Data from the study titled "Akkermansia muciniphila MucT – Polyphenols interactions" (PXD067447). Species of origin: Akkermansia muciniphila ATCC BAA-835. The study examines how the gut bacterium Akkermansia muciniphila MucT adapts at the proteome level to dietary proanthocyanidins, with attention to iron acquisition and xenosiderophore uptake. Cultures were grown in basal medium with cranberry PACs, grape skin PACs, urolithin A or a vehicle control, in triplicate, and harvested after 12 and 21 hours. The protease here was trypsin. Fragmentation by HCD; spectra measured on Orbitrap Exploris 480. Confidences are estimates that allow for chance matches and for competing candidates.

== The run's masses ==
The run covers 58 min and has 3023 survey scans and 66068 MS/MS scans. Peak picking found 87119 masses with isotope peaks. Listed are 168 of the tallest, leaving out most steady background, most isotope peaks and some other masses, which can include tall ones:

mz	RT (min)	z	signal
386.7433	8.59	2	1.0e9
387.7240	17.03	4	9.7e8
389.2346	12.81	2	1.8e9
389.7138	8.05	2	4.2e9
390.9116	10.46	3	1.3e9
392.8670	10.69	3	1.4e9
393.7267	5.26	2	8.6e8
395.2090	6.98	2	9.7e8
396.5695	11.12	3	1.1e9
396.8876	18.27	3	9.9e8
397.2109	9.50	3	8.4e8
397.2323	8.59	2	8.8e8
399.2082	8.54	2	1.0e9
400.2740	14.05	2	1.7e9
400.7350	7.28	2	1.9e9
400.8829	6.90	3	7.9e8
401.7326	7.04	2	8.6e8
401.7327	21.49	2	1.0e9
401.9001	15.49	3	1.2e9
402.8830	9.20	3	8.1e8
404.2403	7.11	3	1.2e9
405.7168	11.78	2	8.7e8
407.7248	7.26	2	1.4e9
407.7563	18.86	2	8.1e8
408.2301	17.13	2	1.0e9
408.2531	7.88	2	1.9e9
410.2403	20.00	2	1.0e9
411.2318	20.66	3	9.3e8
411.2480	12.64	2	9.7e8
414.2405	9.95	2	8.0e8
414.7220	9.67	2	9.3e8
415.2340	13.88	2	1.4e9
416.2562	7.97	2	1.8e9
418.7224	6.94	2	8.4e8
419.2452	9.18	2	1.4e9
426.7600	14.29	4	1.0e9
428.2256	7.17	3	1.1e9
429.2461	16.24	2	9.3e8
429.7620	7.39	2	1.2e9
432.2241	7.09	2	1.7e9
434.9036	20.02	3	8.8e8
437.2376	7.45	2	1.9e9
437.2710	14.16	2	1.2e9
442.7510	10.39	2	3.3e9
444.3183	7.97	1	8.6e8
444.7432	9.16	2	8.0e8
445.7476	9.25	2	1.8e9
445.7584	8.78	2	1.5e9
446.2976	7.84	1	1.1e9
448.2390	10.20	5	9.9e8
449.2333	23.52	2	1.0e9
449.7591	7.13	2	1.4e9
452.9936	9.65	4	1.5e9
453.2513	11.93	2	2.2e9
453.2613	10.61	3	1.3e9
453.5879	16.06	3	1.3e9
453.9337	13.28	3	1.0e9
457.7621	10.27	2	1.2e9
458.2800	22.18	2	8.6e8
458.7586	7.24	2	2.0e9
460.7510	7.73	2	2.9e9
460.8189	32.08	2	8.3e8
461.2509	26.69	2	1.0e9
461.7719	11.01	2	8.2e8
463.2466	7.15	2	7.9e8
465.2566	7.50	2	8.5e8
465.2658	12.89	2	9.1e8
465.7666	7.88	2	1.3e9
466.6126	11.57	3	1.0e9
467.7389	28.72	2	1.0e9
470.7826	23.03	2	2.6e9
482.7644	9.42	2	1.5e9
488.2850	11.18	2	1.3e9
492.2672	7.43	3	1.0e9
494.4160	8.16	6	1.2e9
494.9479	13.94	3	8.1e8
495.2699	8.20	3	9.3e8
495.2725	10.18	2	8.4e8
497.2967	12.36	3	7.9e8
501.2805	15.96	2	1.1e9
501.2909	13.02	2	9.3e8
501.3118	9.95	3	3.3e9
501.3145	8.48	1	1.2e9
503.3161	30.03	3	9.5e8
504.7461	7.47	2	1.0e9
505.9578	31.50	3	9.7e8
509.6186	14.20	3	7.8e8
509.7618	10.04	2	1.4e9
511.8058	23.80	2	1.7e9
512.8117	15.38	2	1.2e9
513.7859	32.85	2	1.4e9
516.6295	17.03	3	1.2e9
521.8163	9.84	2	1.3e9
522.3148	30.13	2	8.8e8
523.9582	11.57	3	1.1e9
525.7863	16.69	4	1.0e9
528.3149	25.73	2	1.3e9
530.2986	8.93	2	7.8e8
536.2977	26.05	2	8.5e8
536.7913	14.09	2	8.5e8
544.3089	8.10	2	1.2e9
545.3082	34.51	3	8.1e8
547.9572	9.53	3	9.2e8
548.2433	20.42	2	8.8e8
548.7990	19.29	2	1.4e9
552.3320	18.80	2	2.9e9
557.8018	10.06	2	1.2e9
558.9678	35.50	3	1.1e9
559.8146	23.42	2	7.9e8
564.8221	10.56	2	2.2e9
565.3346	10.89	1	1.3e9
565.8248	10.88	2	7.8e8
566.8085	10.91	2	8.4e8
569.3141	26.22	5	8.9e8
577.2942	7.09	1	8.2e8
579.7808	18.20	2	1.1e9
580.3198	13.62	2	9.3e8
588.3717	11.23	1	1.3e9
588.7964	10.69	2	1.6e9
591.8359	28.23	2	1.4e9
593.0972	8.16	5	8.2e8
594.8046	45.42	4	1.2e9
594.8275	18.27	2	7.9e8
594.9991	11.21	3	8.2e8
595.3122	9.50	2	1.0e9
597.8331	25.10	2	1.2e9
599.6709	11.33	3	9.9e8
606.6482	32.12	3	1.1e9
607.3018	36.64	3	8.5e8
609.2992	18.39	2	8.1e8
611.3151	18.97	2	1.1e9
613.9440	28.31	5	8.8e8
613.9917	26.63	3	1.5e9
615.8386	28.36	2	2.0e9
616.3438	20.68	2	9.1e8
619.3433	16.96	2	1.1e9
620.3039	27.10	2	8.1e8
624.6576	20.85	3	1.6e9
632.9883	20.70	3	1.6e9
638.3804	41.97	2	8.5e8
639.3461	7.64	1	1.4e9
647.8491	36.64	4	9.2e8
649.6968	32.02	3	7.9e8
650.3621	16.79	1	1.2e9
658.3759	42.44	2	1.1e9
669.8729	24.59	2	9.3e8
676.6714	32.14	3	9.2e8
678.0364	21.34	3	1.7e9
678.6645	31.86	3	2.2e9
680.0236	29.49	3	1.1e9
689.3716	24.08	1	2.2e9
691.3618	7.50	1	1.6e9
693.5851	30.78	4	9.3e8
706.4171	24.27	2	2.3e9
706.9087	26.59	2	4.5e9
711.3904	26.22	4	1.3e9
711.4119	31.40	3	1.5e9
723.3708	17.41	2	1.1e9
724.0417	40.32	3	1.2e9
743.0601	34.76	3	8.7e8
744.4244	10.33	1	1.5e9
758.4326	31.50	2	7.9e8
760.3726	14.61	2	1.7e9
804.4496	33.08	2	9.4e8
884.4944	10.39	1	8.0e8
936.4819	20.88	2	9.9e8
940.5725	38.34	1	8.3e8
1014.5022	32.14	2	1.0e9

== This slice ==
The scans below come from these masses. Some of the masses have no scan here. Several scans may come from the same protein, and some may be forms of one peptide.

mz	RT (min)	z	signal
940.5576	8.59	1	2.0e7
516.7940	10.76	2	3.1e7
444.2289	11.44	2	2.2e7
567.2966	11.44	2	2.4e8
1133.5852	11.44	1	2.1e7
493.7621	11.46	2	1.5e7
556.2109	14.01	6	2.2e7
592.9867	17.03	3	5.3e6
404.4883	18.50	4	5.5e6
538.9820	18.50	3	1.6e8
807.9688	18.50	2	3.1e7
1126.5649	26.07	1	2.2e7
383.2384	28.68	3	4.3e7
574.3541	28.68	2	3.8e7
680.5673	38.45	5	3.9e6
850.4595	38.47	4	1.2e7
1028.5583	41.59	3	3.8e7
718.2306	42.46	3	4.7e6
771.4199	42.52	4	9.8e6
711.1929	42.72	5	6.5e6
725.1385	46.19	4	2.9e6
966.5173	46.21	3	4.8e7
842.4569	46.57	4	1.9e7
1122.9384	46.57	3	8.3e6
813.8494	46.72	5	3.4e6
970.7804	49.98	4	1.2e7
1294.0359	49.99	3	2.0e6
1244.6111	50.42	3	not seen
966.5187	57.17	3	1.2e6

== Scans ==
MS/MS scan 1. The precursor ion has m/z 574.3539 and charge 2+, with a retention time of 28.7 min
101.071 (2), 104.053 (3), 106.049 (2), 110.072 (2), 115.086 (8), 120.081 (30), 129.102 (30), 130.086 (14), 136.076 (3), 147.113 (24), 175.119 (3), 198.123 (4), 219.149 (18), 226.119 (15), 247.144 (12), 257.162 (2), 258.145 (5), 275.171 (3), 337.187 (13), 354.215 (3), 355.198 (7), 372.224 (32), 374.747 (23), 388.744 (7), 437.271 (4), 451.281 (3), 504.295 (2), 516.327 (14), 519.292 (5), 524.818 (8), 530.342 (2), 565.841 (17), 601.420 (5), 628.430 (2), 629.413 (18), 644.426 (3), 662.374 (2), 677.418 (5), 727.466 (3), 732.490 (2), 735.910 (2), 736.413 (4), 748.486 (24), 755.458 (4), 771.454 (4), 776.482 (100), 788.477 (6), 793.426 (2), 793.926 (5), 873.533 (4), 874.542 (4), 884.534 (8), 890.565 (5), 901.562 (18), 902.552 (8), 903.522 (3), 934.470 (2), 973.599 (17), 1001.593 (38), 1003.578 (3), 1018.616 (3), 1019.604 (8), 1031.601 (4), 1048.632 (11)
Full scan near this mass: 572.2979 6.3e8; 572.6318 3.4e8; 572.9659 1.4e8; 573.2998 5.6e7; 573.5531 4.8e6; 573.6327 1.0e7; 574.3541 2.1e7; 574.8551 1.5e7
Peak annotations:
| m/z | ion |
|---|---|
| 147.113 | y1 +K |
| 275.171 | y2 +Q |
| 372.224 | y3 +P |
| 519.292 | y4 +F |
| 788.477 | y6 +RI |
| 901.562 | y7 +I |
| 451.281 | y7^2 |
| 1048.632 | y8 +F |
| 524.818 | y8^2 |
| 247.144 | b2 +VF |
| 516.327 | b4 +IR |
| 629.413 | b5 +I |
| 776.482 | b6 +F |
| 388.744 | b6^2 |
| 873.533 | b7 +P |
| 437.271 | b7^2 |
| 1001.593 | b8 +Q |
| 129.102 | y1-H2O |
| 130.086 | y1-NH3 |
| 257.162 | y2-H2O |
| 258.145 | y2-NH3 |
| 354.215 | y3-H2O |
| 355.198 | y3-NH3 |
| 771.454 | y6-NH3 |
| 884.534 | y7-NH3 |
| 1031.601 | y8-NH3 |
| 219.149 | a2 |
| 601.420 | a5 |
| 748.486 | a6 |
| 973.599 | a8 |
| 565.841 | parent-NH3^2 |
| 198.123 | internal PQ-CO |
| 226.119 | internal PQ |
| 530.342 | internal FIRI |
| 101.071 | immonium Q |
| 120.081 | immonium F |
| 874.542 | b7 13C |
Proposed peptide: VFIRIFPQK
Confidence: 99%

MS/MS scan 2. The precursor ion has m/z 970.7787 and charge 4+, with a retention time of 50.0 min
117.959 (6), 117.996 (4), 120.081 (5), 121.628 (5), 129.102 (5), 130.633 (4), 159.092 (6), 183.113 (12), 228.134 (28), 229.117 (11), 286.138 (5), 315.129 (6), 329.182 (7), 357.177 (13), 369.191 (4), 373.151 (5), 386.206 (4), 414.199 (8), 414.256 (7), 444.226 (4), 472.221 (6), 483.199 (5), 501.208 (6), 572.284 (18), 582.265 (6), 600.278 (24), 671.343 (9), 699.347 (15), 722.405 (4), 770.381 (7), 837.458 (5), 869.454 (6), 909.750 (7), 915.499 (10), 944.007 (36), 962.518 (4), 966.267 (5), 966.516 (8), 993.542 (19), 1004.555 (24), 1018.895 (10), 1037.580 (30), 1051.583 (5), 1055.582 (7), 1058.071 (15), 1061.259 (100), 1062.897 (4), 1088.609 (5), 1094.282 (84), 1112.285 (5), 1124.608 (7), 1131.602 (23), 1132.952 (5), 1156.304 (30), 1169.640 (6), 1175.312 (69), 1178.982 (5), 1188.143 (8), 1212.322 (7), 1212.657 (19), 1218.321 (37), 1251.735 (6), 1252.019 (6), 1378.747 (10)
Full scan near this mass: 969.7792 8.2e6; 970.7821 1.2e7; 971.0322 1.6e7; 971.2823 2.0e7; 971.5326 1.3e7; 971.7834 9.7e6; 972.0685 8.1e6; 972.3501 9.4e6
Peak annotations:
| m/z | ion |
|---|---|
| 722.405 | y13^2 |
| 837.458 | y15^2 +TE |
| 915.499 | y17^2 +GV |
| 944.007 | y18^2 +G |
| 993.542 | y19^2 +V |
| 1058.071 | y20^2 +E |
| 1131.602 | y21^2 +F |
| 1188.143 | y22^2 +L |
| 1378.747 | y26^2 |
| 1004.555 | y28^3 +VR |
| 1037.580 | y29^3 +V |
| 1061.259 | y30^3 +A |
| 1094.282 | y31^3 +V |
| 1156.304 | y32^3 +W |
| 1175.312 | y33^3 +G |
| 1218.321 | y34^3 +E |
| 228.134 | b3 +GAV |
| 357.177 | b4 +E |
| 414.199 | b5 +G |
| 600.278 | b6 +W |
| 699.347 | b7 +V |
| 770.381 | b8 +A |
| 869.454 | b9 +V |
| 1124.608 | b11 +VR |
| 129.102 | y1-H2O |
| 582.265 | b6-H2O |
| 329.182 | a4 |
| 386.206 | a5 |
| 572.284 | a6 |
| 966.267 | parent-H2O^4 |
| 966.516 | parent-NH3^4 |
| 229.117 | internal VE |
| 286.138 | internal VEG |
| 373.151 | internal EGW |
| 472.221 | internal VEGW |
| 120.081 | immonium F |
| 159.092 | immonium W |
Proposed peptide: GAVEGWVAVVRPGNILFEVGGVTESQAREALRLASNK
Confidence: 90%

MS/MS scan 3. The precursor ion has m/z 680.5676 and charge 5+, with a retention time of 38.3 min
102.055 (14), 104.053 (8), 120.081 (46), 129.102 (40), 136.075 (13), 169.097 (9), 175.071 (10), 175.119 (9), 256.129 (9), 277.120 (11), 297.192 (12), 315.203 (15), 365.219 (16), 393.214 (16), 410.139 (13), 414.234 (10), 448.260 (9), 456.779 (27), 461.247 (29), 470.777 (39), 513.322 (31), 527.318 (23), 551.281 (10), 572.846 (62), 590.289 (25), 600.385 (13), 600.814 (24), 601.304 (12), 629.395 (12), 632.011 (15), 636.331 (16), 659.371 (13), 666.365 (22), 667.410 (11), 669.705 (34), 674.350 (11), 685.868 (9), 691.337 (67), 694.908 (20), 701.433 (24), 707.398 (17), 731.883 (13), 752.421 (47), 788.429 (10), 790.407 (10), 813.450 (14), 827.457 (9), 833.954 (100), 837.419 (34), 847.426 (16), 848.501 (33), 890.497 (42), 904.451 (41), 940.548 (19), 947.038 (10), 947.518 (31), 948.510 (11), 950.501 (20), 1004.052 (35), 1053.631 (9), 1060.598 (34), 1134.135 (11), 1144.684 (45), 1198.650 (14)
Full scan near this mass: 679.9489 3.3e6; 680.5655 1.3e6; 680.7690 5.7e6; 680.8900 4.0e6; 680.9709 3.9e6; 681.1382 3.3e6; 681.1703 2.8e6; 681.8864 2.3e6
Peak annotations:
| m/z | ion |
|---|---|
| 175.119 | y1 +R |
| 461.247 | y4 +SQA |
| 590.289 | y5 +E |
| 691.337 | y6 +T |
| 790.407 | y7 +V |
| 847.426 | y8 +G |
| 904.451 | y9 +G |
| 551.281 | b11^2 |
| 600.814 | b12^2 +V |
| 636.331 | b13^2 +A |
| 685.868 | b14^2 +V |
| 813.450 | b16^2 +VR |
| 890.497 | b18^2 +PG |
| 947.518 | b19^2 +N |
| 632.011 | b19^3 |
| 1004.052 | b20^2 +I |
| 669.705 | b20^3 |
| 1060.598 | b21^2 +L |
| 707.398 | b21^3 |
| 1134.135 | b22^2 +F |
| 1198.650 | b23^2 +E |
| 102.055 | immonium E |
| 104.053 | immonium M |
| 120.081 | immonium F |
Proposed peptide: MGKGKGAVEGWVAVVRPGNILFEVGGVTESQAR
Confidence: 99%
Probable second peptide in the scan: SSVKKEPALIYDMLPAKFTALQLR, 4+, precursor 680.64. Ions: b2 175.071, y5 600.385, b6 659.371, y6 701.433, y7 848.501, b9 940.548, b10 1053.631, y10 1144.684

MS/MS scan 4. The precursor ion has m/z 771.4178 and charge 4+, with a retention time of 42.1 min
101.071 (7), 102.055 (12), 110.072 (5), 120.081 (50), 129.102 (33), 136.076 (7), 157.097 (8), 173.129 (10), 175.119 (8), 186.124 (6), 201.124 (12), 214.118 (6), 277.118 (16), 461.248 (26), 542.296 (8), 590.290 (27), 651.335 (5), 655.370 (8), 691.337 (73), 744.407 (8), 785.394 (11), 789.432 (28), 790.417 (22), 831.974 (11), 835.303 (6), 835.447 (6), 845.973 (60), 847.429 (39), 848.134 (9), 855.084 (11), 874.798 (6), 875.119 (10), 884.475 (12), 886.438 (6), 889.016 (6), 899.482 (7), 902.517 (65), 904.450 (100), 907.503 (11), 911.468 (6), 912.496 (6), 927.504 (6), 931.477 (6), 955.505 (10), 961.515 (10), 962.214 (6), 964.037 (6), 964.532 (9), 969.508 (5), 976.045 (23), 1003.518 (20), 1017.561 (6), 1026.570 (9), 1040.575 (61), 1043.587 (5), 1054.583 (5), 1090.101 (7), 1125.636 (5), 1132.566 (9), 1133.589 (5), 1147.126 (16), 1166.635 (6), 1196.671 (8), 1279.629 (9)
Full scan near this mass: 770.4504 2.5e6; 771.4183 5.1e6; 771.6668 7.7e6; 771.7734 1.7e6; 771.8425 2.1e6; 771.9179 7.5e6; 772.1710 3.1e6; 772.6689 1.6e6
Compared with scan 3, the neutral mass is about 316.16 Da lighter. Recurring here: that scan's y1, y4, y5, y6, y7, y8 and y9. Shifted by that mass, divided by the ion's charge: that scan's b16^2 to 655.370 (b13^2 here), b19^2 to 789.432 (b16^2 here), b20^2 to 845.973 (b17^2 here), b21^2 to 902.517 (b18^2 here), b22^2 to 976.045 (b19^2 here).
Peak annotations:
| m/z | ion |
|---|---|
| 175.119 | y1 +R |
| 461.248 | y4 +SQA |
| 590.290 | y5 +E |
| 691.337 | y6 +T |
| 790.417 | y7 +V |
| 847.429 | y8 +G |
| 904.450 | y9 +G |
| 1003.518 | y10 +V |
| 1132.566 | y11 +E |
| 1279.629 | y12 +F |
| 186.124 | b2 +GK |
| 542.296 | b6 |
| 785.394 | b8 +GW |
| 884.475 | b9 +V |
| 955.505 | b10 +A |
| 1054.583 | b11 +V |
| 655.370 | b13^2 +VR |
| 789.432 | b16^2 +PGN |
| 845.973 | b17^2 +I |
| 902.517 | b18^2 +L |
| 976.045 | b19^2 +F |
| 1040.575 | b20^2 +E |
| 1090.101 | b21^2 +V |
| 1147.126 | b23^2 +GG |
| 1196.671 | b24^2 +V |
| 874.798 | b26^3 +TE |
| 886.438 | y9-H2O |
| 744.407 | y14-H2O^2 |
| 927.504 | a10 |
| 1026.570 | a11 |
| 129.102 | internal VG-CO |
| 157.097 | internal VG |
| 173.129 | internal VT-CO |
| 201.124 | internal VT |
| 214.118 | internal VGG |
| 277.118 | internal FE |
| 101.071 | immonium Q |
| 102.055 | immonium E |
| 120.081 | immonium F |
Proposed peptide: GKGAVEGWVAVVRPGNILFEVGGVTESQAR
Confidence: 99%

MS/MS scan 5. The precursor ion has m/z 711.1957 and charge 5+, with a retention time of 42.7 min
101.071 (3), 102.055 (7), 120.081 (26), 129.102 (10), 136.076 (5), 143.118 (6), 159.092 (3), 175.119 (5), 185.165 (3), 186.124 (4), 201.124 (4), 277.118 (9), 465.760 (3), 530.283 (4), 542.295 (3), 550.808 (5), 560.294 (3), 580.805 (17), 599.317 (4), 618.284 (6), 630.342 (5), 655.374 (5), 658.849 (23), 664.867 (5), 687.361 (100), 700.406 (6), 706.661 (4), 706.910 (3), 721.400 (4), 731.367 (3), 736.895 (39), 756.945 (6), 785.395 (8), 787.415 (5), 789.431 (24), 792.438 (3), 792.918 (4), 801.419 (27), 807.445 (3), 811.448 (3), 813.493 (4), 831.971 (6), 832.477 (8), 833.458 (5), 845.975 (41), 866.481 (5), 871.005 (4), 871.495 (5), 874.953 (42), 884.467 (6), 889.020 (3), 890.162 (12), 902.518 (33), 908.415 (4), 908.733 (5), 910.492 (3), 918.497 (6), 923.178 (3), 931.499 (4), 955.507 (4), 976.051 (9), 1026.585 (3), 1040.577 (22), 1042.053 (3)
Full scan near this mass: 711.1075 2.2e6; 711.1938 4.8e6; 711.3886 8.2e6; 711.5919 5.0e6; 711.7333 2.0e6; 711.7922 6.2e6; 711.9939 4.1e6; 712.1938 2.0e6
Against scan 4, the neutral mass is about 469.30 Da heavier. Shared peaks include scan 4's b10, b13^2, b16^2, b17^2, b18^2, b19^2, b20^2 and y1.
Peak annotations:
| m/z | ion |
|---|---|
| 175.119 | y1 +R |
| 465.760 | y8^2 |
| 530.283 | y9^2 +E |
| 580.805 | y10^2 +T |
| 630.342 | y11^2 +V |
| 658.849 | y12^2 +G |
| 687.361 | y13^2 +G |
| 736.895 | y14^2 +V |
| 801.419 | y15^2 +E |
| 874.953 | y16^2 +F |
| 931.499 | y17^2 +L |
| 833.458 | y23^3 |
| 866.481 | y24^3 +V |
| 890.162 | y25^3 +A |
| 923.178 | y26^3 +V |
| 186.124 | b2 +GK |
| 542.295 | b6 |
| 599.317 | b7 +G |
| 785.395 | b8 +W |
| 884.467 | b9 +V |
| 955.507 | b10 +A |
| 655.374 | b13^2 +VVR |
| 789.431 | b16^2 +PGN |
| 845.975 | b17^2 +I |
| 902.518 | b18^2 +L |
| 976.051 | b19^2 +F |
| 1040.577 | b20^2 +E |
| 201.124 | internal VT |
| 277.118 | internal FE |
| 101.071 | immonium Q |
| 102.055 | immonium E |
| 120.081 | immonium F |
| 159.092 | immonium W |
Proposed peptide: GKGAVEGWVAVVRPGNILFEVGGVTESQAREALR
Confidence: 90%

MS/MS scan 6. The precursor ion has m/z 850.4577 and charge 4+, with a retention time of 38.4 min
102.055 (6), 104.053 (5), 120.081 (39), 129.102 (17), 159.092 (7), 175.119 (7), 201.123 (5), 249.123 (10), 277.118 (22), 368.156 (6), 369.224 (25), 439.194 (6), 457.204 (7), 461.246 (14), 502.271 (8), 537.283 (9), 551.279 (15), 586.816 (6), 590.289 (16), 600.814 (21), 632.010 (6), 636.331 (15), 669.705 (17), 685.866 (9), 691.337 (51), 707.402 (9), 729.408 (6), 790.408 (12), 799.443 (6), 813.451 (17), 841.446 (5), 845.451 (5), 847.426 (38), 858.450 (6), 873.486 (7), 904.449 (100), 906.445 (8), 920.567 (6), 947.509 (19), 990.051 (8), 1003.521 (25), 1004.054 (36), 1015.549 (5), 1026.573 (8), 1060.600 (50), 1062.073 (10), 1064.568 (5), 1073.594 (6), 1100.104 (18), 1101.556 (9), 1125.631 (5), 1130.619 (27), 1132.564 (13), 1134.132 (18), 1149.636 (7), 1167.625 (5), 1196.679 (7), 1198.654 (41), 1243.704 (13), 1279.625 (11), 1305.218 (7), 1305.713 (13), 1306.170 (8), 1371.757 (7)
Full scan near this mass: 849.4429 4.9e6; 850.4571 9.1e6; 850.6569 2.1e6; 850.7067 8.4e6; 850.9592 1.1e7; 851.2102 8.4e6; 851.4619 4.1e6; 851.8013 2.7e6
Same neutral mass as scan 3, in a different charge state and at about the same time. Recurring here: that scan's b23^2, y1, y4, y5, y6, y7, y8 and y9.
Peak annotations:
| m/z | ion |
|---|---|
| 175.119 | y1 +R |
| 461.246 | y4 +SQA |
| 590.289 | y5 +E |
| 691.337 | y6 +T |
| 790.408 | y7 +V |
| 847.426 | y8 +G |
| 904.449 | y9 +G |
| 1003.521 | y10 +V |
| 1132.564 | y11 +E |
| 1279.625 | y12 +F |
| 1064.568 | y20^2 |
| 1100.104 | y21^2 +A |
| 1149.636 | y22^2 +V |
| 729.408 | b8 |
| 858.450 | b9 +E |
| 1101.556 | b11 +GW |
| 551.279 | b11^2 |
| 600.814 | b12^2 +V |
| 636.331 | b13^2 +A |
| 685.866 | b14^2 +V |
| 813.451 | b16^2 +VR |
| 947.509 | b19^2 +PGN |
| 632.010 | b19^3 |
| 1004.054 | b20^2 +I |
| 669.705 | b20^3 |
| 1060.600 | b21^2 +L |
| 707.402 | b21^3 |
| 1134.132 | b22^2 +F |
| 1198.654 | b23^2 +E |
| 799.443 | b23^3 |
| 1305.218 | b26^2 +VGG |
| 1125.631 | b22-NH3^2 |
| 201.123 | internal VT |
| 249.123 | internal FE-CO |
| 277.118 | internal FE |
| 102.055 | immonium E |
| 104.053 | immonium M |
| 120.081 | immonium F |
| 159.092 | immonium W |
| 1305.713 | b26^2 13C |
Proposed peptide: MGKGKGAVEGWVAVVRPGNILFEVGGVTESQAR
Confidence: 99%
Probable second peptide in the scan: EAQGAIGTVYDLLPPR, 2+, precursor 850.46. Ions: y3 369.224, b5 457.204, y7 873.486, y9 1073.594, y10 1130.619, y11 1243.704, y13 1371.757

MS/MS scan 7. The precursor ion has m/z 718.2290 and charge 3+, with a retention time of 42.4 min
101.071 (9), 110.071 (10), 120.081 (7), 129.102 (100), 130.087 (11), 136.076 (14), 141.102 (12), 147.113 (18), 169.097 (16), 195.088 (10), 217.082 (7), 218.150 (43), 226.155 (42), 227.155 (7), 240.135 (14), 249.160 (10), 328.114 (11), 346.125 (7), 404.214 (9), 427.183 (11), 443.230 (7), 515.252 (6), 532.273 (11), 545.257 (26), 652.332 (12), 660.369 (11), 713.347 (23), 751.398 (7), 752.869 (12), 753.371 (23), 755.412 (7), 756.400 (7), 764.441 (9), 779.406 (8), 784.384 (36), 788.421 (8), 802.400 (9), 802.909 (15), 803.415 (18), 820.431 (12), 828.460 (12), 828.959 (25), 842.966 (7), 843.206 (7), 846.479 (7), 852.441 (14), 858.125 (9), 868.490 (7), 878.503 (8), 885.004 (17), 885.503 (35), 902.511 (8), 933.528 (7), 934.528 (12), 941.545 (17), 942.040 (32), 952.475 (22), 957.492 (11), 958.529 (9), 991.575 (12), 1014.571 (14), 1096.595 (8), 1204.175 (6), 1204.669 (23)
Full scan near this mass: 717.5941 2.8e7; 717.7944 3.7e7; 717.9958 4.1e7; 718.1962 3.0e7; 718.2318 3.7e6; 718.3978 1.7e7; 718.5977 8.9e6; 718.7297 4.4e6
Peak annotations: none made
Proposed peptide: unidentified
Seems to contain ions of: KSEEAPAAPAPKPDDVVLLEQIRDILQKQADAK, 5+, precursor 717.60. Ions: y1 147.113, y2 218.150, y4 404.214, y5 532.273, b5 545.257, y6 660.369, b7 713.347, b8 784.384, y7 788.421, b10 952.475

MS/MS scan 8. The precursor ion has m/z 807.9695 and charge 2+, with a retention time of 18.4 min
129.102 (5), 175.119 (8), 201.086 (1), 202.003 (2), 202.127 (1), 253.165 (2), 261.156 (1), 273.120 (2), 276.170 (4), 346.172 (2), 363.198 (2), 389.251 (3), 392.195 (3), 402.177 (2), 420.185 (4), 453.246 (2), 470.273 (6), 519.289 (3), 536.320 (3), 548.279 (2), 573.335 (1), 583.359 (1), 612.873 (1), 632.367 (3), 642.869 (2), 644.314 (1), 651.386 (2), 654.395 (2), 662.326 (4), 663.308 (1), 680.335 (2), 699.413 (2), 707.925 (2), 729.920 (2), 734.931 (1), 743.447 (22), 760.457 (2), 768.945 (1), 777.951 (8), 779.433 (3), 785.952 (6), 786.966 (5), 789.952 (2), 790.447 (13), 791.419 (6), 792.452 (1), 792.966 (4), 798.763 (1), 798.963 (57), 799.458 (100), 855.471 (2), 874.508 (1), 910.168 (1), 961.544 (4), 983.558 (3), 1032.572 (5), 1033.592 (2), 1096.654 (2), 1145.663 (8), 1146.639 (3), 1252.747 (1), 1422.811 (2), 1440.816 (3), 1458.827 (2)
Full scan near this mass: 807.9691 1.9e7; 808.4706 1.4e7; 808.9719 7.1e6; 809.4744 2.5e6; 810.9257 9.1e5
Peak annotations:
| m/z | ion |
|---|---|
| 175.119 | y1 +R |
| 276.170 | y2 +T |
| 363.198 | y3 +S |
| 519.289 | y5 +GV |
| 632.367 | y6 +L |
| 760.457 | y7 +K |
| 874.508 | y8 +N |
| 961.544 | y9 +S |
| 1032.572 | y10 +A |
| 1145.663 | y11 +L |
| 573.335 | y11^2 |
| 651.386 | y12^2 +R |
| 707.925 | y13^2 +L |
| 743.447 | y14^2 +A |
| 201.086 | b2 +EA |
| 470.273 | b4 +LR |
| 583.359 | b5 +L |
| 654.395 | b6 +A |
| 855.471 | b8 +SN |
| 983.558 | b9 +K |
| 1096.654 | b10 +L |
| 1252.747 | b12 +GV |
| 1440.816 | b14 +ST |
| 346.172 | y3-NH3 |
| 642.869 | y12-NH3^2 |
| 699.413 | y13-NH3^2 |
| 734.931 | y14-NH3^2 |
| 453.246 | b4-NH3 |
| 1422.811 | b14-H2O |
| 798.963 | parent-H2O^2 |
| 799.458 | parent-NH3^2 |
| 273.120 | internal ASN |
Proposed peptide: EALRLASNKLGVSTR
Confidence: 99%

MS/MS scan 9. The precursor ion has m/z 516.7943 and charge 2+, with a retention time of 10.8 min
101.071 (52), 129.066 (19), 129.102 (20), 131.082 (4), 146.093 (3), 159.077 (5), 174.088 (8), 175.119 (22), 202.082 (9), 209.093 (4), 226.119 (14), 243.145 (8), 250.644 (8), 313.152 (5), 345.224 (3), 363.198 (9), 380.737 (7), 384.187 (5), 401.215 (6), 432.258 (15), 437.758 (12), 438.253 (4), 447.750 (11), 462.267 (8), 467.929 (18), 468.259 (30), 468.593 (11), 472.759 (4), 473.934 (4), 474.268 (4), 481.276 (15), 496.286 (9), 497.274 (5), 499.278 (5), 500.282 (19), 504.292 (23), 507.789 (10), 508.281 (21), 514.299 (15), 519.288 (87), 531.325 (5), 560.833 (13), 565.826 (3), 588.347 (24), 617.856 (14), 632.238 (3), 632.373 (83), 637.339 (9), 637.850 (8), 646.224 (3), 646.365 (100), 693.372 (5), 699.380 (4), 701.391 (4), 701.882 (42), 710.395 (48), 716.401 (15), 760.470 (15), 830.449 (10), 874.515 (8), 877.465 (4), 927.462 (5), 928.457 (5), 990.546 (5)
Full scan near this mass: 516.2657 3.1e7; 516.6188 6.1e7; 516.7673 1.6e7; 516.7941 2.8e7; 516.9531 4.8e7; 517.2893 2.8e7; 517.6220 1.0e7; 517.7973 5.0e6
Against scan 8, the neutral mass is about 582.35 Da lighter. The peaks in common include that scan's y1, y3, y5, y6, y7 and y8. Shifted by that mass: that scan's b9 to 401.215 (b4 here), b10 to 514.299 (b5 here).
Peak annotations:
| m/z | ion |
|---|---|
| 175.119 | y1 +R |
| 363.198 | y3 +ST |
| 462.267 | y4 +V |
| 519.288 | y5 +G |
| 632.373 | y6 +L |
| 760.470 | y7 +K |
| 380.737 | y7^2 |
| 874.515 | y8 +N |
| 437.758 | y8^2 |
| 481.276 | y9^2 +S |
| 159.077 | b2 +AS |
| 401.215 | b4 +NK |
| 514.299 | b5 +L |
| 472.759 | y9-NH3^2 |
| 384.187 | b4-NH3 |
| 496.286 | b5-H2O |
| 497.274 | b5-NH3 |
| 131.082 | a2 |
| 507.789 | parent-H2O^2 |
| 508.281 | parent-NH3^2 |
Proposed peptide: ASNKLGVSTR
Confidence: 99%

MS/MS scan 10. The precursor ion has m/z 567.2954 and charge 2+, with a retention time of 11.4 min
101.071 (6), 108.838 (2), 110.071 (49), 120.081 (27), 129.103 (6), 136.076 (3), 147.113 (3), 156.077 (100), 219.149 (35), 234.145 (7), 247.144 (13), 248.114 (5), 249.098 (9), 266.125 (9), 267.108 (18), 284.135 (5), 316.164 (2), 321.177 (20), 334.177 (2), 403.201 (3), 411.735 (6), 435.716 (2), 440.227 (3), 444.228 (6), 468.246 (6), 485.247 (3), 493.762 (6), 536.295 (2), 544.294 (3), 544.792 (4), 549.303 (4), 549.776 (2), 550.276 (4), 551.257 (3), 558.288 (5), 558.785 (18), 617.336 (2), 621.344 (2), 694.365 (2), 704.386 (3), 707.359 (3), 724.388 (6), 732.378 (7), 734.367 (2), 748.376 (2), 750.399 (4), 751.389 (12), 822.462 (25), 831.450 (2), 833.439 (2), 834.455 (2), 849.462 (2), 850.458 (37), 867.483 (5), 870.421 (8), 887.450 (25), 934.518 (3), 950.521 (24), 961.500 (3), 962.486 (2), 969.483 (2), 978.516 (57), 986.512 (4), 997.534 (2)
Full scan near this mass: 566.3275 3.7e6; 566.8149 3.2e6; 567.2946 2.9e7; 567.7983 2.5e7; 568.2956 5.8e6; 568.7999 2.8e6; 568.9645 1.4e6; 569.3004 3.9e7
Peak annotations:
| m/z | ion |
|---|---|
| 156.077 | y1 +H |
| 284.135 | y2 +Q |
| 440.227 | y4 +GV |
| 724.388 | y6 +RQ |
| 887.450 | y7 +Y |
| 444.228 | y7^2 |
| 986.512 | y8 +V |
| 493.762 | y8^2 |
| 247.144 | b2 +FV |
| 694.365 | b5 +YRQ |
| 751.389 | b6 +G |
| 850.458 | b7 +V |
| 978.516 | b8 +Q |
| 266.125 | y2-H2O |
| 267.108 | y2-NH3 |
| 551.257 | y5-NH3 |
| 707.359 | y6-NH3 |
| 870.421 | y7-NH3 |
| 435.716 | y7-NH3^2 |
| 969.483 | y8-NH3 |
| 485.247 | y8-NH3^2 |
| 734.367 | b6-NH3 |
| 219.149 | a2 |
| 822.462 | a7 |
| 950.521 | a8 |
| 558.288 | parent-H2O^2 |
| 558.785 | parent-NH3^2 |
| 101.071 | immonium Q |
| 110.071 | immonium H |
| 120.081 | immonium F |
| 136.076 | immonium Y |
Proposed peptide: FVYRQGVQH
Confidence: 99%

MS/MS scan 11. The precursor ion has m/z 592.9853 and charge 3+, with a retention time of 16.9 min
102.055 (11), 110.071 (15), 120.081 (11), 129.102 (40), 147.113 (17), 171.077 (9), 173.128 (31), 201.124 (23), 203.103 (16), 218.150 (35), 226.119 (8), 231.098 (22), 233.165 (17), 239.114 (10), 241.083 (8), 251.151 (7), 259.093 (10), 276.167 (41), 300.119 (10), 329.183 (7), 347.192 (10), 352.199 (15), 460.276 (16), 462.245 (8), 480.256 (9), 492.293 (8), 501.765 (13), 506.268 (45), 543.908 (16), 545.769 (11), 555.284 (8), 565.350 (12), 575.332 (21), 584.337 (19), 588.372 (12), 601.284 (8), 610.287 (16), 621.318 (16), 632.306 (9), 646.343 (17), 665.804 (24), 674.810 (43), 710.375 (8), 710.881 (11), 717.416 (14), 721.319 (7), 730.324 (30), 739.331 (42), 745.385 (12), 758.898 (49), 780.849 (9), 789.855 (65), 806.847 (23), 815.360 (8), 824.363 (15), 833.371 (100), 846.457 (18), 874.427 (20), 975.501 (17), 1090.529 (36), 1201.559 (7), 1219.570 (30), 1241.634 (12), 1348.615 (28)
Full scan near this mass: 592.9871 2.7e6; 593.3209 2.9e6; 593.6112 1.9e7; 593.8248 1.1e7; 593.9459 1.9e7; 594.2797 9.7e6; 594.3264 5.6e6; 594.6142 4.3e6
Peak annotations:
| m/z | ion |
|---|---|
| 276.167 | y2 +TR |
| 646.343 | y11^2 |
| 710.375 | y12^2 +Q |
| 758.898 | y13^2 +P |
| 506.268 | y13^3 |
| 233.165 | a2 |
| 120.081 | immonium F |
| 710.881 | y12^2 13C |
Proposed peptide: IFPQKSFTSRPPDTR
Confidence: 90%
Probable second peptide in the scan: ISTEEEDEEEKLEAK, 3+, precursor 593.61. Ions: y1 147.113, b2 201.124, y2 218.150, y3 347.192, y4 460.276, y5 588.372, y6 717.416, y7 846.457, y8 975.501, y9 1090.529, y10 1219.570, y11 1348.615

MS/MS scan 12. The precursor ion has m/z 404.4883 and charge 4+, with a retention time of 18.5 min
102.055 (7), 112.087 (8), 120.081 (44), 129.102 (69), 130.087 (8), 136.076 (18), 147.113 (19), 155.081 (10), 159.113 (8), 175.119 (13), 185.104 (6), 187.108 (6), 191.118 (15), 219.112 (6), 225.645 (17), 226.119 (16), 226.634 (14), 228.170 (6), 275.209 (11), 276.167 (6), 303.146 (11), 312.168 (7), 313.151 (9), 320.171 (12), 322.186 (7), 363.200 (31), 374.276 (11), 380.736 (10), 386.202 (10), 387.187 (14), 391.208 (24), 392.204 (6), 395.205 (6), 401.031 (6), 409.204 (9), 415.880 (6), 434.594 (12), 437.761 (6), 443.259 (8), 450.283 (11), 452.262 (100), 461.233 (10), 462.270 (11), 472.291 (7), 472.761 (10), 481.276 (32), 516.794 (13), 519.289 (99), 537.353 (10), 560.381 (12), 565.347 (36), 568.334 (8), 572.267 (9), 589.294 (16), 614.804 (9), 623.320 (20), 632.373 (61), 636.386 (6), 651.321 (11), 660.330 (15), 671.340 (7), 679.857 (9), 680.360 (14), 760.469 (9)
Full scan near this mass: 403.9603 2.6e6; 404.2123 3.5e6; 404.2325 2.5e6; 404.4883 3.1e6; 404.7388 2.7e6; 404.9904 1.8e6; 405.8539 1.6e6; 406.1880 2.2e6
Same neutral mass as scan 8, at another charge and at about the same time. Shared peaks include scan 8's y1, y2, y3, y5, y6 and y7.
Peak annotations:
| m/z | ion |
|---|---|
| 175.119 | y1 +R |
| 276.167 | y2 +T |
| 363.200 | y3 +S |
| 462.270 | y4 +V |
| 519.289 | y5 +G |
| 632.373 | y6 +L |
| 760.469 | y7 +K |
| 380.736 | y7^2 |
| 437.761 | y8^2 +N |
| 481.276 | y9^2 +S |
| 516.794 | y10^2 +A |
| 434.594 | y12^3 +RL |
| 472.291 | y13^3 +L |
| 472.761 | y9-NH3^2 |
| 452.262 | b4-H2O |
| 226.634 | b4-H2O^2 |
| 565.347 | b5-H2O |
| 636.386 | b6-H2O |
| 568.334 | b11-H2O^2 |
| 102.055 | a1 |
| 159.113 | internal VS-CO |
| 187.108 | internal VS |
| 386.202 | internal LASN |
| 443.259 | internal SNKL |
| 112.087 | immonium R-NH3 |
Proposed peptide: EALRLASNKLGVSTR
Confidence: 99%

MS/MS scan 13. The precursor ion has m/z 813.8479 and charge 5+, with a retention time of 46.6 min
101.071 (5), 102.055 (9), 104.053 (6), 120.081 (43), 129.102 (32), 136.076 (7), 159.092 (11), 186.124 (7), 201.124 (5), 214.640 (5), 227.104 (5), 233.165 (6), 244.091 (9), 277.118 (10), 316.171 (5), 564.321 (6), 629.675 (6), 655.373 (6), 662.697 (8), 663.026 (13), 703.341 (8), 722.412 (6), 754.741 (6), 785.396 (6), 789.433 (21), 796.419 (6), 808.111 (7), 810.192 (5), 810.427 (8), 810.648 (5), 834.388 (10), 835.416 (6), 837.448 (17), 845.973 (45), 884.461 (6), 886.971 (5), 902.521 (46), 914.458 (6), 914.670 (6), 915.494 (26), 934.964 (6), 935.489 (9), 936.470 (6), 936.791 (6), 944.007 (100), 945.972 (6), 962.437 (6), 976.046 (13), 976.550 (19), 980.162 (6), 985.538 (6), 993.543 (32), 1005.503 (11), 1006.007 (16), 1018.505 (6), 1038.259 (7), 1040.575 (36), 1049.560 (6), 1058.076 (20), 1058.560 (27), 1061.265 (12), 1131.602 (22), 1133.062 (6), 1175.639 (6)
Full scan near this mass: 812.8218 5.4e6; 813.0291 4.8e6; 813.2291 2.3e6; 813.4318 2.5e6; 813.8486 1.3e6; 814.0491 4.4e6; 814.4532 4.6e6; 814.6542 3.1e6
Relative to scan 2, this peptide measures about 185.12 Da heavier. Recurring here: scan 2's y13^2, y15^2, y17^2, y18^2, y19^2, y20^2, y21^2 and y30^3. Shifted by that mass: that scan's b6 to 785.396 (b8 here), b7 to 884.461 (b9 here).
Peak annotations:
| m/z | ion |
|---|---|
| 722.412 | y13^2 |
| 837.448 | y15^2 +TE |
| 886.971 | y16^2 +V |
| 915.494 | y17^2 +G |
| 944.007 | y18^2 +G |
| 629.675 | y18^3 |
| 993.543 | y19^2 +V |
| 662.697 | y19^3 |
| 1058.076 | y20^2 +E |
| 1131.602 | y21^2 +F |
| 754.741 | y21^3 |
| 1061.265 | y30^3 |
| 186.124 | b2 +GK |
| 785.396 | b8 |
| 884.461 | b9 +V |
| 655.373 | b13^2 |
| 789.433 | b16^2 +PGN |
| 845.973 | b17^2 +I |
| 564.321 | b17^3 |
| 902.521 | b18^2 +L |
| 976.046 | b19^2 +F |
| 1040.575 | b20^2 +E |
| 129.102 | y1-H2O |
| 935.489 | y18-NH3^2 |
| 1049.560 | y20-NH3^2 |
| 810.427 | parent-NH3^5 |
| 201.124 | internal VT |
| 277.118 | internal FE |
| 101.071 | immonium Q |
| 102.055 | immonium E |
| 120.081 | immonium F |
| 159.092 | immonium W |
| 663.026 | y19^3 13C |
| 976.550 | b19^2 13C |
Proposed peptide: GKGAVEGWVAVVRPGNILFEVGGVTESQAREALRLASNK
Confidence: 90%

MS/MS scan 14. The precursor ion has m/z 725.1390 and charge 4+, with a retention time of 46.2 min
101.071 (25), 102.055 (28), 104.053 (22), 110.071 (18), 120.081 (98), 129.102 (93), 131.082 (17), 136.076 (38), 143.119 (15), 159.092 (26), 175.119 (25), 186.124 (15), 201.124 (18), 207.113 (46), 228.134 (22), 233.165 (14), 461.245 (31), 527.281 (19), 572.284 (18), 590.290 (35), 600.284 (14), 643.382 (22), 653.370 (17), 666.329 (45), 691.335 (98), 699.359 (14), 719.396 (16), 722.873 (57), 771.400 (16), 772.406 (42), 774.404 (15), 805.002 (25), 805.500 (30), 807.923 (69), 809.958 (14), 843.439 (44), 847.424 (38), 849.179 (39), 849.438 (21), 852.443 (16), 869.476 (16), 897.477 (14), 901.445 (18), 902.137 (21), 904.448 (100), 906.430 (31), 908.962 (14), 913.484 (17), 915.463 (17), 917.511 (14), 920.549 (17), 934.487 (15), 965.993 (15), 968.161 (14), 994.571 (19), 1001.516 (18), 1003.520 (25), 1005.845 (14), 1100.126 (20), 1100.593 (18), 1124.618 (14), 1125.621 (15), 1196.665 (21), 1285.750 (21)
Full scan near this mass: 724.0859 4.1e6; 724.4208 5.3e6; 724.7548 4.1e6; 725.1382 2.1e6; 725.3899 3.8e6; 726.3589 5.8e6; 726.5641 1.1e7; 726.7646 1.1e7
Relative to scan 4, the neutral mass is about 185.12 Da lighter. Shared peaks include that scan's y1, y4, y5, y6, y8, y9 and y10. Moved by the same mass, divided by the ion's charge: that scan's b8 to 600.284 (b6 here), b18^2 to 809.958 (b16^2 here).
Peak annotations:
| m/z | ion |
|---|---|
| 175.119 | y1 +R |
| 461.245 | y4 +SQA |
| 590.290 | y5 +E |
| 691.335 | y6 +T |
| 847.424 | y8 +GV |
| 904.448 | y9 +G |
| 1003.520 | y10 +V |
| 228.134 | b3 +GAV |
| 600.284 | b6 +EGW |
| 1124.618 | b11 |
| 809.958 | b16^2 |
| 572.284 | y5-H2O |
| 772.406 | y7-H2O |
| 101.071 | a2 |
| 102.055 | immonium E |
| 120.081 | immonium F |
| 159.092 | immonium W |
| 1125.621 | b11 13C |
Proposed peptide: GAVEGWVAVVRPGNILFEVGGVTESQAR
Confidence: 90%

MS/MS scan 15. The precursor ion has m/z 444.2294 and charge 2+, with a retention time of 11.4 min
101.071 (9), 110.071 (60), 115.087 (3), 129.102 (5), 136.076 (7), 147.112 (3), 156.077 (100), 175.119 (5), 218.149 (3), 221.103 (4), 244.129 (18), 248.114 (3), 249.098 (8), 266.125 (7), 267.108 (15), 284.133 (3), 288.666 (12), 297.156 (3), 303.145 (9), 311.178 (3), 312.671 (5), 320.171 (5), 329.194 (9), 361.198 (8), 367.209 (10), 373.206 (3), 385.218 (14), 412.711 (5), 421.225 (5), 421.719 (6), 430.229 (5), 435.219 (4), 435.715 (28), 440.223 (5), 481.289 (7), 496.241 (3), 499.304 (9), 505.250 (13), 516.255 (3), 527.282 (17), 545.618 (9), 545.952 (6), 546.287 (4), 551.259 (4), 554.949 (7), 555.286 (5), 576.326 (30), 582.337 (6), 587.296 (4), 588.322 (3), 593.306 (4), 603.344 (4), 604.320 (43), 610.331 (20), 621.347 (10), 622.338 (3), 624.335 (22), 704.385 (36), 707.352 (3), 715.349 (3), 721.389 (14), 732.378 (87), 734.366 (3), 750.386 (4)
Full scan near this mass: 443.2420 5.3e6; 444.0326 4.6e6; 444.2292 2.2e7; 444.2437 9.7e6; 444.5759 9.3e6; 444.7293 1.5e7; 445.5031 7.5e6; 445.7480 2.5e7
Compared with scan 10, the neutral mass is about 246.13 Da lighter. The two peak together, so the shorter may have broken off the longer in the ion source. The peaks in common include that scan's y1, y2 and y4. Moved by the same mass: scan 10's b6 to 505.250 (b4 here), b7 to 604.320 (b5 here), b8 to 732.378 (b6 here).
Peak annotations:
| m/z | ion |
|---|---|
| 156.077 | y1 +H |
| 284.133 | y2 +Q |
| 440.223 | y4 +GV |
| 320.171 | b2 +YR |
| 505.250 | b4 +QG |
| 604.320 | b5 +V |
| 732.378 | b6 +Q |
| 266.125 | y2-H2O |
| 267.108 | y2-NH3 |
| 551.259 | y5-NH3 |
| 707.352 | y6-NH3 |
| 303.145 | b2-NH3 |
| 587.296 | b5-NH3 |
| 715.349 | b6-NH3 |
| 576.326 | a5 |
| 704.385 | a6 |
| 435.219 | parent-H2O^2 |
| 435.715 | parent-NH3^2 |
| 101.071 | immonium Q |
| 110.071 | immonium H |
| 136.076 | immonium Y |
Proposed peptide: YRQGVQH
Confidence: 98%

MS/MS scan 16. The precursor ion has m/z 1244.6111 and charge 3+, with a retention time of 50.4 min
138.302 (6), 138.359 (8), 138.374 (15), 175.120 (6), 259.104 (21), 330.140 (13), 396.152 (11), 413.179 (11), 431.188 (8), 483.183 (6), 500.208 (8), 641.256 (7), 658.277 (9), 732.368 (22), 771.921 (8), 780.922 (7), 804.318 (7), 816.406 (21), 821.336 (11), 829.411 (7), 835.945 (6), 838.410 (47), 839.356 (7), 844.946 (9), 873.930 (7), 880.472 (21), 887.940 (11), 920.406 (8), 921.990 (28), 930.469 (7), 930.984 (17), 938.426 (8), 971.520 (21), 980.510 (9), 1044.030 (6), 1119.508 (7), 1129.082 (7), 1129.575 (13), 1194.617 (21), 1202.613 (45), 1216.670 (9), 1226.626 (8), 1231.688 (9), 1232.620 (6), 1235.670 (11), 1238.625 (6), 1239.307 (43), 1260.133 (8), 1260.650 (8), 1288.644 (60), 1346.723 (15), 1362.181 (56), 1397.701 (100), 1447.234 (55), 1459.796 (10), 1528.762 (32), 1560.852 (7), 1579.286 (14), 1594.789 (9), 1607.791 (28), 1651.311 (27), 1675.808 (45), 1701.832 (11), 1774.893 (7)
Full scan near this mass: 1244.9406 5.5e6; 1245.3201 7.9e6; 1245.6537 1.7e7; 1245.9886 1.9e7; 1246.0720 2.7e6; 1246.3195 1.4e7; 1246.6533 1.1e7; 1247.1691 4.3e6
Peak annotations:
| m/z | ion |
|---|---|
| 175.120 | y1 +R |
| 1119.508 | y9 |
| 1232.620 | y10 +I |
| 816.406 | y13^2 +RGW |
| 873.930 | y14^2 +D |
| 930.469 | y15^2 +L |
| 1044.030 | y17^2 +QV |
| 1129.082 | y19^2 +GL |
| 1202.613 | y20^2 +F |
| 1260.133 | y21^2 +D |
| 1288.644 | y22^2 +G |
| 1362.181 | y23^2 +F |
| 1397.701 | y24^2 +A |
| 1447.234 | y25^2 +V |
| 1528.762 | y26^2 +Y |
| 1579.286 | y27^2 +T |
| 1607.791 | y28^2 +G |
| 1651.311 | y29^2 +S |
| 1701.832 | y30^2 +T |
| 259.104 | b3 +SGN |
| 330.140 | b4 +A |
| 431.188 | b5 +T |
| 839.356 | b9 |
| 938.426 | b10 +V |
| 413.179 | b5-H2O |
| 500.208 | b6-H2O |
| 658.277 | b8-H2O |
| 821.336 | b9-H2O |
| 920.406 | b10-H2O |
| 1129.575 | y19^2 13C |
Proposed peptide: SGNATSGTYVAFGDFGLQVLDRGWITNNQIEAC[Propionamide]R
Confidence: 35%

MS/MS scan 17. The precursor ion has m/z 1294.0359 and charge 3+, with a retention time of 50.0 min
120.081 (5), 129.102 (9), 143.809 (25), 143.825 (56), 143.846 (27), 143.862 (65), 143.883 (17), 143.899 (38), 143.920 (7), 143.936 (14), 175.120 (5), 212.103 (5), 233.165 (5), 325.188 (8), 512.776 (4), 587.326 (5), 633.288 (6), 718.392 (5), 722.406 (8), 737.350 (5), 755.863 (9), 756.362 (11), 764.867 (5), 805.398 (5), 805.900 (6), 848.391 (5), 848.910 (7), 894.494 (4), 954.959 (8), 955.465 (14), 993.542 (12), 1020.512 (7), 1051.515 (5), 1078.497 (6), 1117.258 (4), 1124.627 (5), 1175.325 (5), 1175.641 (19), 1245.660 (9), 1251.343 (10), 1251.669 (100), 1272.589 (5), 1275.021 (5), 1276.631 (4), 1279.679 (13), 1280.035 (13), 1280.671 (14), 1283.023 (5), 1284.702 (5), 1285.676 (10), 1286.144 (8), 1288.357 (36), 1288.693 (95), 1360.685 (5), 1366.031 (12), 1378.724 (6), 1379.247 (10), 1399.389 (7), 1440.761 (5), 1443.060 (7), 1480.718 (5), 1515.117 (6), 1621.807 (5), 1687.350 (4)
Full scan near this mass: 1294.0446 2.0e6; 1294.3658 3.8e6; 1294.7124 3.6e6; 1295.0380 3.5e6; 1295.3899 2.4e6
The same neutral mass as scan 2, in a different charge state and at about the same time. Recurring here: that scan's b11, y13^2, y19^2 and y26^2.
Peak annotations:
| m/z | ion |
|---|---|
| 722.406 | y13^2 |
| 993.542 | y19^2 |
| 1378.724 | y26^2 |
| 1251.343 | y35^3 |
| 1275.021 | y36^3 +A |
| 1124.627 | b11 |
| 129.102 | y1-H2O |
| 1288.357 | parent-NH3^3 |
| 120.081 | immonium F |
| 1288.693 | parent-NH3^3 13C |
Proposed peptide: GAVEGWVAVVRPGNILFEVGGVTESQAREALRLASNK
Confidence: 60%

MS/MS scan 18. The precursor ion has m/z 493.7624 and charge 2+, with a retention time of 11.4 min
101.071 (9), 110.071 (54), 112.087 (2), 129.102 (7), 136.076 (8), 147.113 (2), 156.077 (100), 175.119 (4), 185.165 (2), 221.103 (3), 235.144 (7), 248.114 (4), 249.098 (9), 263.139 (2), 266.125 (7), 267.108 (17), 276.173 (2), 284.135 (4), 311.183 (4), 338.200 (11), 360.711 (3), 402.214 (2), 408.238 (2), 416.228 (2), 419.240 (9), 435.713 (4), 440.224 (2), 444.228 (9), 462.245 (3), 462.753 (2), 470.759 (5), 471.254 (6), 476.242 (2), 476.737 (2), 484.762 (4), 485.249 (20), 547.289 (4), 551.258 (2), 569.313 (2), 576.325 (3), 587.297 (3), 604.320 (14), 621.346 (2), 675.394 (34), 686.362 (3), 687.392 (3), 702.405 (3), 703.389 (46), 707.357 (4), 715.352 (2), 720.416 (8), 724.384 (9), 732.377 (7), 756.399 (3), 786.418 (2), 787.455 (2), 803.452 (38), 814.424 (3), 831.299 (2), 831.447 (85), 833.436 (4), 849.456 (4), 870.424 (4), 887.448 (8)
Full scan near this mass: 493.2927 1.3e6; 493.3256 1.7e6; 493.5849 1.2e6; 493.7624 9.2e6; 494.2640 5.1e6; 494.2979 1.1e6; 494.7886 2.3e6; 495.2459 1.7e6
Relative to scan 15, the neutral mass is about 99.07 Da heavier. The two peak together, so the shorter may have broken off the longer in the ion source. Shared peaks include that scan's y1, y2 and y4. Moved by the same mass: scan 15's b2 to 419.240 (b3 here), b4 to 604.320 (b5 here), b5 to 703.389 (b6 here), b6 to 831.447 (b7 here).
Peak annotations:
| m/z | ion |
|---|---|
| 156.077 | y1 +H |
| 284.135 | y2 +Q |
| 440.224 | y4 +GV |
| 724.384 | y6 +RQ |
| 887.448 | y7 +Y |
| 444.228 | y7^2 |
| 263.139 | b2 +VY |
| 419.240 | b3 +R |
| 604.320 | b5 +QG |
| 703.389 | b6 +V |
| 831.447 | b7 +Q |
| 416.228 | b7^2 |
| 266.125 | y2-H2O |
| 267.108 | y2-NH3 |
| 551.258 | y5-NH3 |
| 707.357 | y6-NH3 |
| 870.424 | y7-NH3 |
| 435.713 | y7-NH3^2 |
| 402.214 | b3-NH3 |
| 587.297 | b5-NH3 |
| 686.362 | b6-NH3 |
| 814.424 | b7-NH3 |
| 235.144 | a2 |
| 576.325 | a5 |
| 675.394 | a6 |
| 803.452 | a7 |
| 484.762 | parent-H2O^2 |
| 485.249 | parent-NH3^2 |
| 101.071 | immonium Q |
| 110.071 | immonium H |
| 112.087 | immonium R-NH3 |
| 136.076 | immonium Y |
Proposed peptide: VYRQGVQH
Confidence: 99%

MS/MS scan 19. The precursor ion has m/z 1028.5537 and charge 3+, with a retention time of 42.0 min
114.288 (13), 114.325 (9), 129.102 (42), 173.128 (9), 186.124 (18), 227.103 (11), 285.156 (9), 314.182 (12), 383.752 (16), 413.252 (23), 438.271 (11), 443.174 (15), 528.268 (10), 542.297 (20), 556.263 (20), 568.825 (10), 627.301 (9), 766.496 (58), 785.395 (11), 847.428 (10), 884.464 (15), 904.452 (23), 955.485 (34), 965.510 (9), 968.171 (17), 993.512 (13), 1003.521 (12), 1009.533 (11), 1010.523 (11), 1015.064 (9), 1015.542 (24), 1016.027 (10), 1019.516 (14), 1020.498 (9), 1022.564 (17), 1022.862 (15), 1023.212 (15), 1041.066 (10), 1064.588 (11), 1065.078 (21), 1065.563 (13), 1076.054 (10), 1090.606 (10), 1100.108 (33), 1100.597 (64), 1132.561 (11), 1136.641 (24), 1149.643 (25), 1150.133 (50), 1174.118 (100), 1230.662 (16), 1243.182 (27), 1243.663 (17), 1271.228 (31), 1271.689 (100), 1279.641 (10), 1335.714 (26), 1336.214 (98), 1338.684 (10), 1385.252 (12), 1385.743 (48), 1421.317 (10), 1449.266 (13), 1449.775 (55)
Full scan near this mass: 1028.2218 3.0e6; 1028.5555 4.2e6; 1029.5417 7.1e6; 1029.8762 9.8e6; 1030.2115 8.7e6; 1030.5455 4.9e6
Peak annotations:
| m/z | ion |
|---|---|
| 847.428 | y8 |
| 904.452 | y9 +G |
| 1003.521 | y10 +V |
| 1132.561 | y11 +E |
| 1279.641 | y12 +F |
| 1015.542 | y19^2 |
| 1065.078 | y20^2 +V |
| 1100.597 | y21^2 +A |
| 1150.133 | y22^2 +V |
| 1243.182 | y23^2 +W |
| 1271.689 | y24^2 +G |
| 1336.214 | y25^2 +E |
| 1385.743 | y26^2 +V |
| 1449.775 | y28^2 +GA |
| 186.124 | b2 +GK |
| 314.182 | b4 +GA |
| 413.252 | b5 +V |
| 542.297 | b6 +E |
| 785.395 | b8 +GW |
| 884.464 | b9 +V |
| 955.485 | b10 +A |
| 1041.066 | b20^2 |
| 1090.606 | b21^2 +V |
| 1022.564 | parent-H2O^3 |
| 1022.862 | parent-NH3^3 |
Proposed peptide: GKGAVEGWVAVVRPGN[Deamidated]ILFEVGGVTESQAR
Confidence: 35%

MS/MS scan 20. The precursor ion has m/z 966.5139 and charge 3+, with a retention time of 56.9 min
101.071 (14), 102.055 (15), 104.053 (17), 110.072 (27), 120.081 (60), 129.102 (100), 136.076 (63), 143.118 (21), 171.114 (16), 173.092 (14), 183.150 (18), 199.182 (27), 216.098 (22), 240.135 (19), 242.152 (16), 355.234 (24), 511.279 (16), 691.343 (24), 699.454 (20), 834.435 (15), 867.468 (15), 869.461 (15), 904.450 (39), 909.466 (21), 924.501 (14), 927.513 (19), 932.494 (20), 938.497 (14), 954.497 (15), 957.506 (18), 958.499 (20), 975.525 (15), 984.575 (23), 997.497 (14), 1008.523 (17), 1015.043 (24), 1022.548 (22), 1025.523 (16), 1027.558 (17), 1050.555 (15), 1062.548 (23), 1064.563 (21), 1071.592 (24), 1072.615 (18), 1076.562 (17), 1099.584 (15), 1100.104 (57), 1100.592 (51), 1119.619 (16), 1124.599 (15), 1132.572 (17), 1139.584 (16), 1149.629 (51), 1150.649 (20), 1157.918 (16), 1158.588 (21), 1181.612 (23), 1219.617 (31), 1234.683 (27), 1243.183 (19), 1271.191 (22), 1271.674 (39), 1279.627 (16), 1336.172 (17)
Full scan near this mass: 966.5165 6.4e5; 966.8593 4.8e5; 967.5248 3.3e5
Same neutral mass as scan 14, in a different charge state, but 11 min later. Recurring here: that scan's b11, y6 and y9.
Peak annotations:
| m/z | ion |
|---|---|
| 691.343 | y6 |
| 904.450 | y9 +GGV |
| 1132.572 | y11 +EV |
| 1279.627 | y12 +F |
| 1015.043 | y19^2 |
| 1064.563 | y20^2 +V |
| 1100.104 | y21^2 +A |
| 1149.629 | y22^2 +V |
| 1271.191 | y24^2 +GW |
| 869.461 | b9 |
| 1124.599 | b11 +VR |
| 101.071 | a2 |
| 102.055 | immonium E |
| 120.081 | immonium F |
Proposed peptide: GAVEGWVAVVRPGNILFEVGGVTESQAR
Confidence: 90%

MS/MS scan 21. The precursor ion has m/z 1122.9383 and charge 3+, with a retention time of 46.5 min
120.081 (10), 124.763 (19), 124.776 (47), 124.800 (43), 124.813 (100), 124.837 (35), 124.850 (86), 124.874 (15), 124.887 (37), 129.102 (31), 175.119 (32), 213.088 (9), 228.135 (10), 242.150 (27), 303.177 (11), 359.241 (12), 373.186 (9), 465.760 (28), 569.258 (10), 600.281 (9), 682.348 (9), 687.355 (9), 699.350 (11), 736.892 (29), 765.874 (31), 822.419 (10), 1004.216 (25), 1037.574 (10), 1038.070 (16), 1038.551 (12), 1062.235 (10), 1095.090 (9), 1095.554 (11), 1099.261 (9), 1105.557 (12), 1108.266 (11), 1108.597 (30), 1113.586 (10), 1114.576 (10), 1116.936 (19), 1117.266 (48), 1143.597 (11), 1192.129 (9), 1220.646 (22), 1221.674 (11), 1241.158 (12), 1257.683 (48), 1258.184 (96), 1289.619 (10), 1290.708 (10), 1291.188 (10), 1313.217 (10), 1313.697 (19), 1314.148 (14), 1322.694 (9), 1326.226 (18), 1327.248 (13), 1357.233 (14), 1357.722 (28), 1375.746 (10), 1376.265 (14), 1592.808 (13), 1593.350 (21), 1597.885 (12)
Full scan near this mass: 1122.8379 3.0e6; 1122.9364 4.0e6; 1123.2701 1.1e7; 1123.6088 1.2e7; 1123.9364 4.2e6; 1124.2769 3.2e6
Relative to scan 5, this peptide measures about 185.15 Da lighter. Recurring here: scan 5's y1, y8^2, y13^2 and y14^2.
Peak annotations:
| m/z | ion |
|---|---|
| 175.119 | y1 +R |
| 359.241 | y3 +AL |
| 465.760 | y8^2 |
| 687.355 | y13^2 |
| 736.892 | y14^2 +V |
| 228.135 | b3 +GAV |
| 600.281 | b6 +EGW |
| 699.350 | b7 +V |
| 1221.674 | b12 |
| 1113.586 | y21-NH3^2 |
| 1241.158 | y23-NH3^2 |
| 1290.708 | y24-NH3^2 |
| 1326.226 | y25-NH3^2 |
| 1375.746 | y26-NH3^2 |
| 1095.090 | b22-H2O^2 |
| 1116.936 | parent-H2O^3 |
| 1117.266 | parent-NH3^3 |
| 120.081 | immonium F |
Proposed peptide: GAVEGWVAVVRPGNILFEVGGVTESQAREALR
Confidence: 90%

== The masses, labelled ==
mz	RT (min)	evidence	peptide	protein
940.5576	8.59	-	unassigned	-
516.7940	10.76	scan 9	ASNKLGVSTR	rplP
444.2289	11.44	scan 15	YRQGVQH	rplP
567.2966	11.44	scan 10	FVYRQGVQH	rplP
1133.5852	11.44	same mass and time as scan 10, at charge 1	FVYRQGVQH	rplP
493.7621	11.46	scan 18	VYRQGVQH	rplP
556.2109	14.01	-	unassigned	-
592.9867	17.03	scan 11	IFPQKSFTSRPPDTR	rplP
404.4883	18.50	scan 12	EALRLASNKLGVSTR	rplP
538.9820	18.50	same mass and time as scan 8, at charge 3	EALRLASNKLGVSTR	rplP
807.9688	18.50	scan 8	EALRLASNKLGVSTR	rplP
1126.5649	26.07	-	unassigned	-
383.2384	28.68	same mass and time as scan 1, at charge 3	VFIRIFPQK	rplP
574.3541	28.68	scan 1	VFIRIFPQK	rplP
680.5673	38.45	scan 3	MGKGKGAVEGWVAVVRPGNILFEVGGVTESQAR	rplP
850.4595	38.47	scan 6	MGKGKGAVEGWVAVVRPGNILFEVGGVTESQAR	rplP
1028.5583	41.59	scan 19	GKGAVEGWVAVVRPGN[Deamidated]ILFEVGGVTESQAR (only a guess)	rplP, if the peptide is right
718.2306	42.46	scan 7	unassigned	-
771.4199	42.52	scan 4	GKGAVEGWVAVVRPGNILFEVGGVTESQAR	rplP
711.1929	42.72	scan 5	GKGAVEGWVAVVRPGNILFEVGGVTESQAREALR	rplP
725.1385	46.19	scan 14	GAVEGWVAVVRPGNILFEVGGVTESQAR	rplP
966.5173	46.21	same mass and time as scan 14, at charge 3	GAVEGWVAVVRPGNILFEVGGVTESQAR	rplP
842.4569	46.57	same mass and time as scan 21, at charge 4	GAVEGWVAVVRPGNILFEVGGVTESQAREALR	rplP
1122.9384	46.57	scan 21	GAVEGWVAVVRPGNILFEVGGVTESQAREALR	rplP
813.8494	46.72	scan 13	GKGAVEGWVAVVRPGNILFEVGGVTESQAREALRLASNK	rplP
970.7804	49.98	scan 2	GAVEGWVAVVRPGNILFEVGGVTESQAREALRLASNK	rplP
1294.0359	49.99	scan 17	GAVEGWVAVVRPGNILFEVGGVTESQAREALRLASNK (uncertain)	rplP, if the peptide is right
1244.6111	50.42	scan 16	SGNATSGTYVAFGDFGLQVLDRGWITNNQIEAC[Propionamide]R (only a guess)	rplP, if the peptide is right
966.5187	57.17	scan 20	GAVEGWVAVVRPGNILFEVGGVTESQAR	rplP

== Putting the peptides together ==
- Scans 1, 2, 3, 4, 5, 6, 8, 9, 10, 11, 12, 13, 14, 15, 18, 20 and 21: 14 peptides of Large ribosomal subunit protein uL16 (rplP, B2UMT2). These scans cover residues 65-140 of its 140 residues. Scans 16, 17 and 19 may belong here too.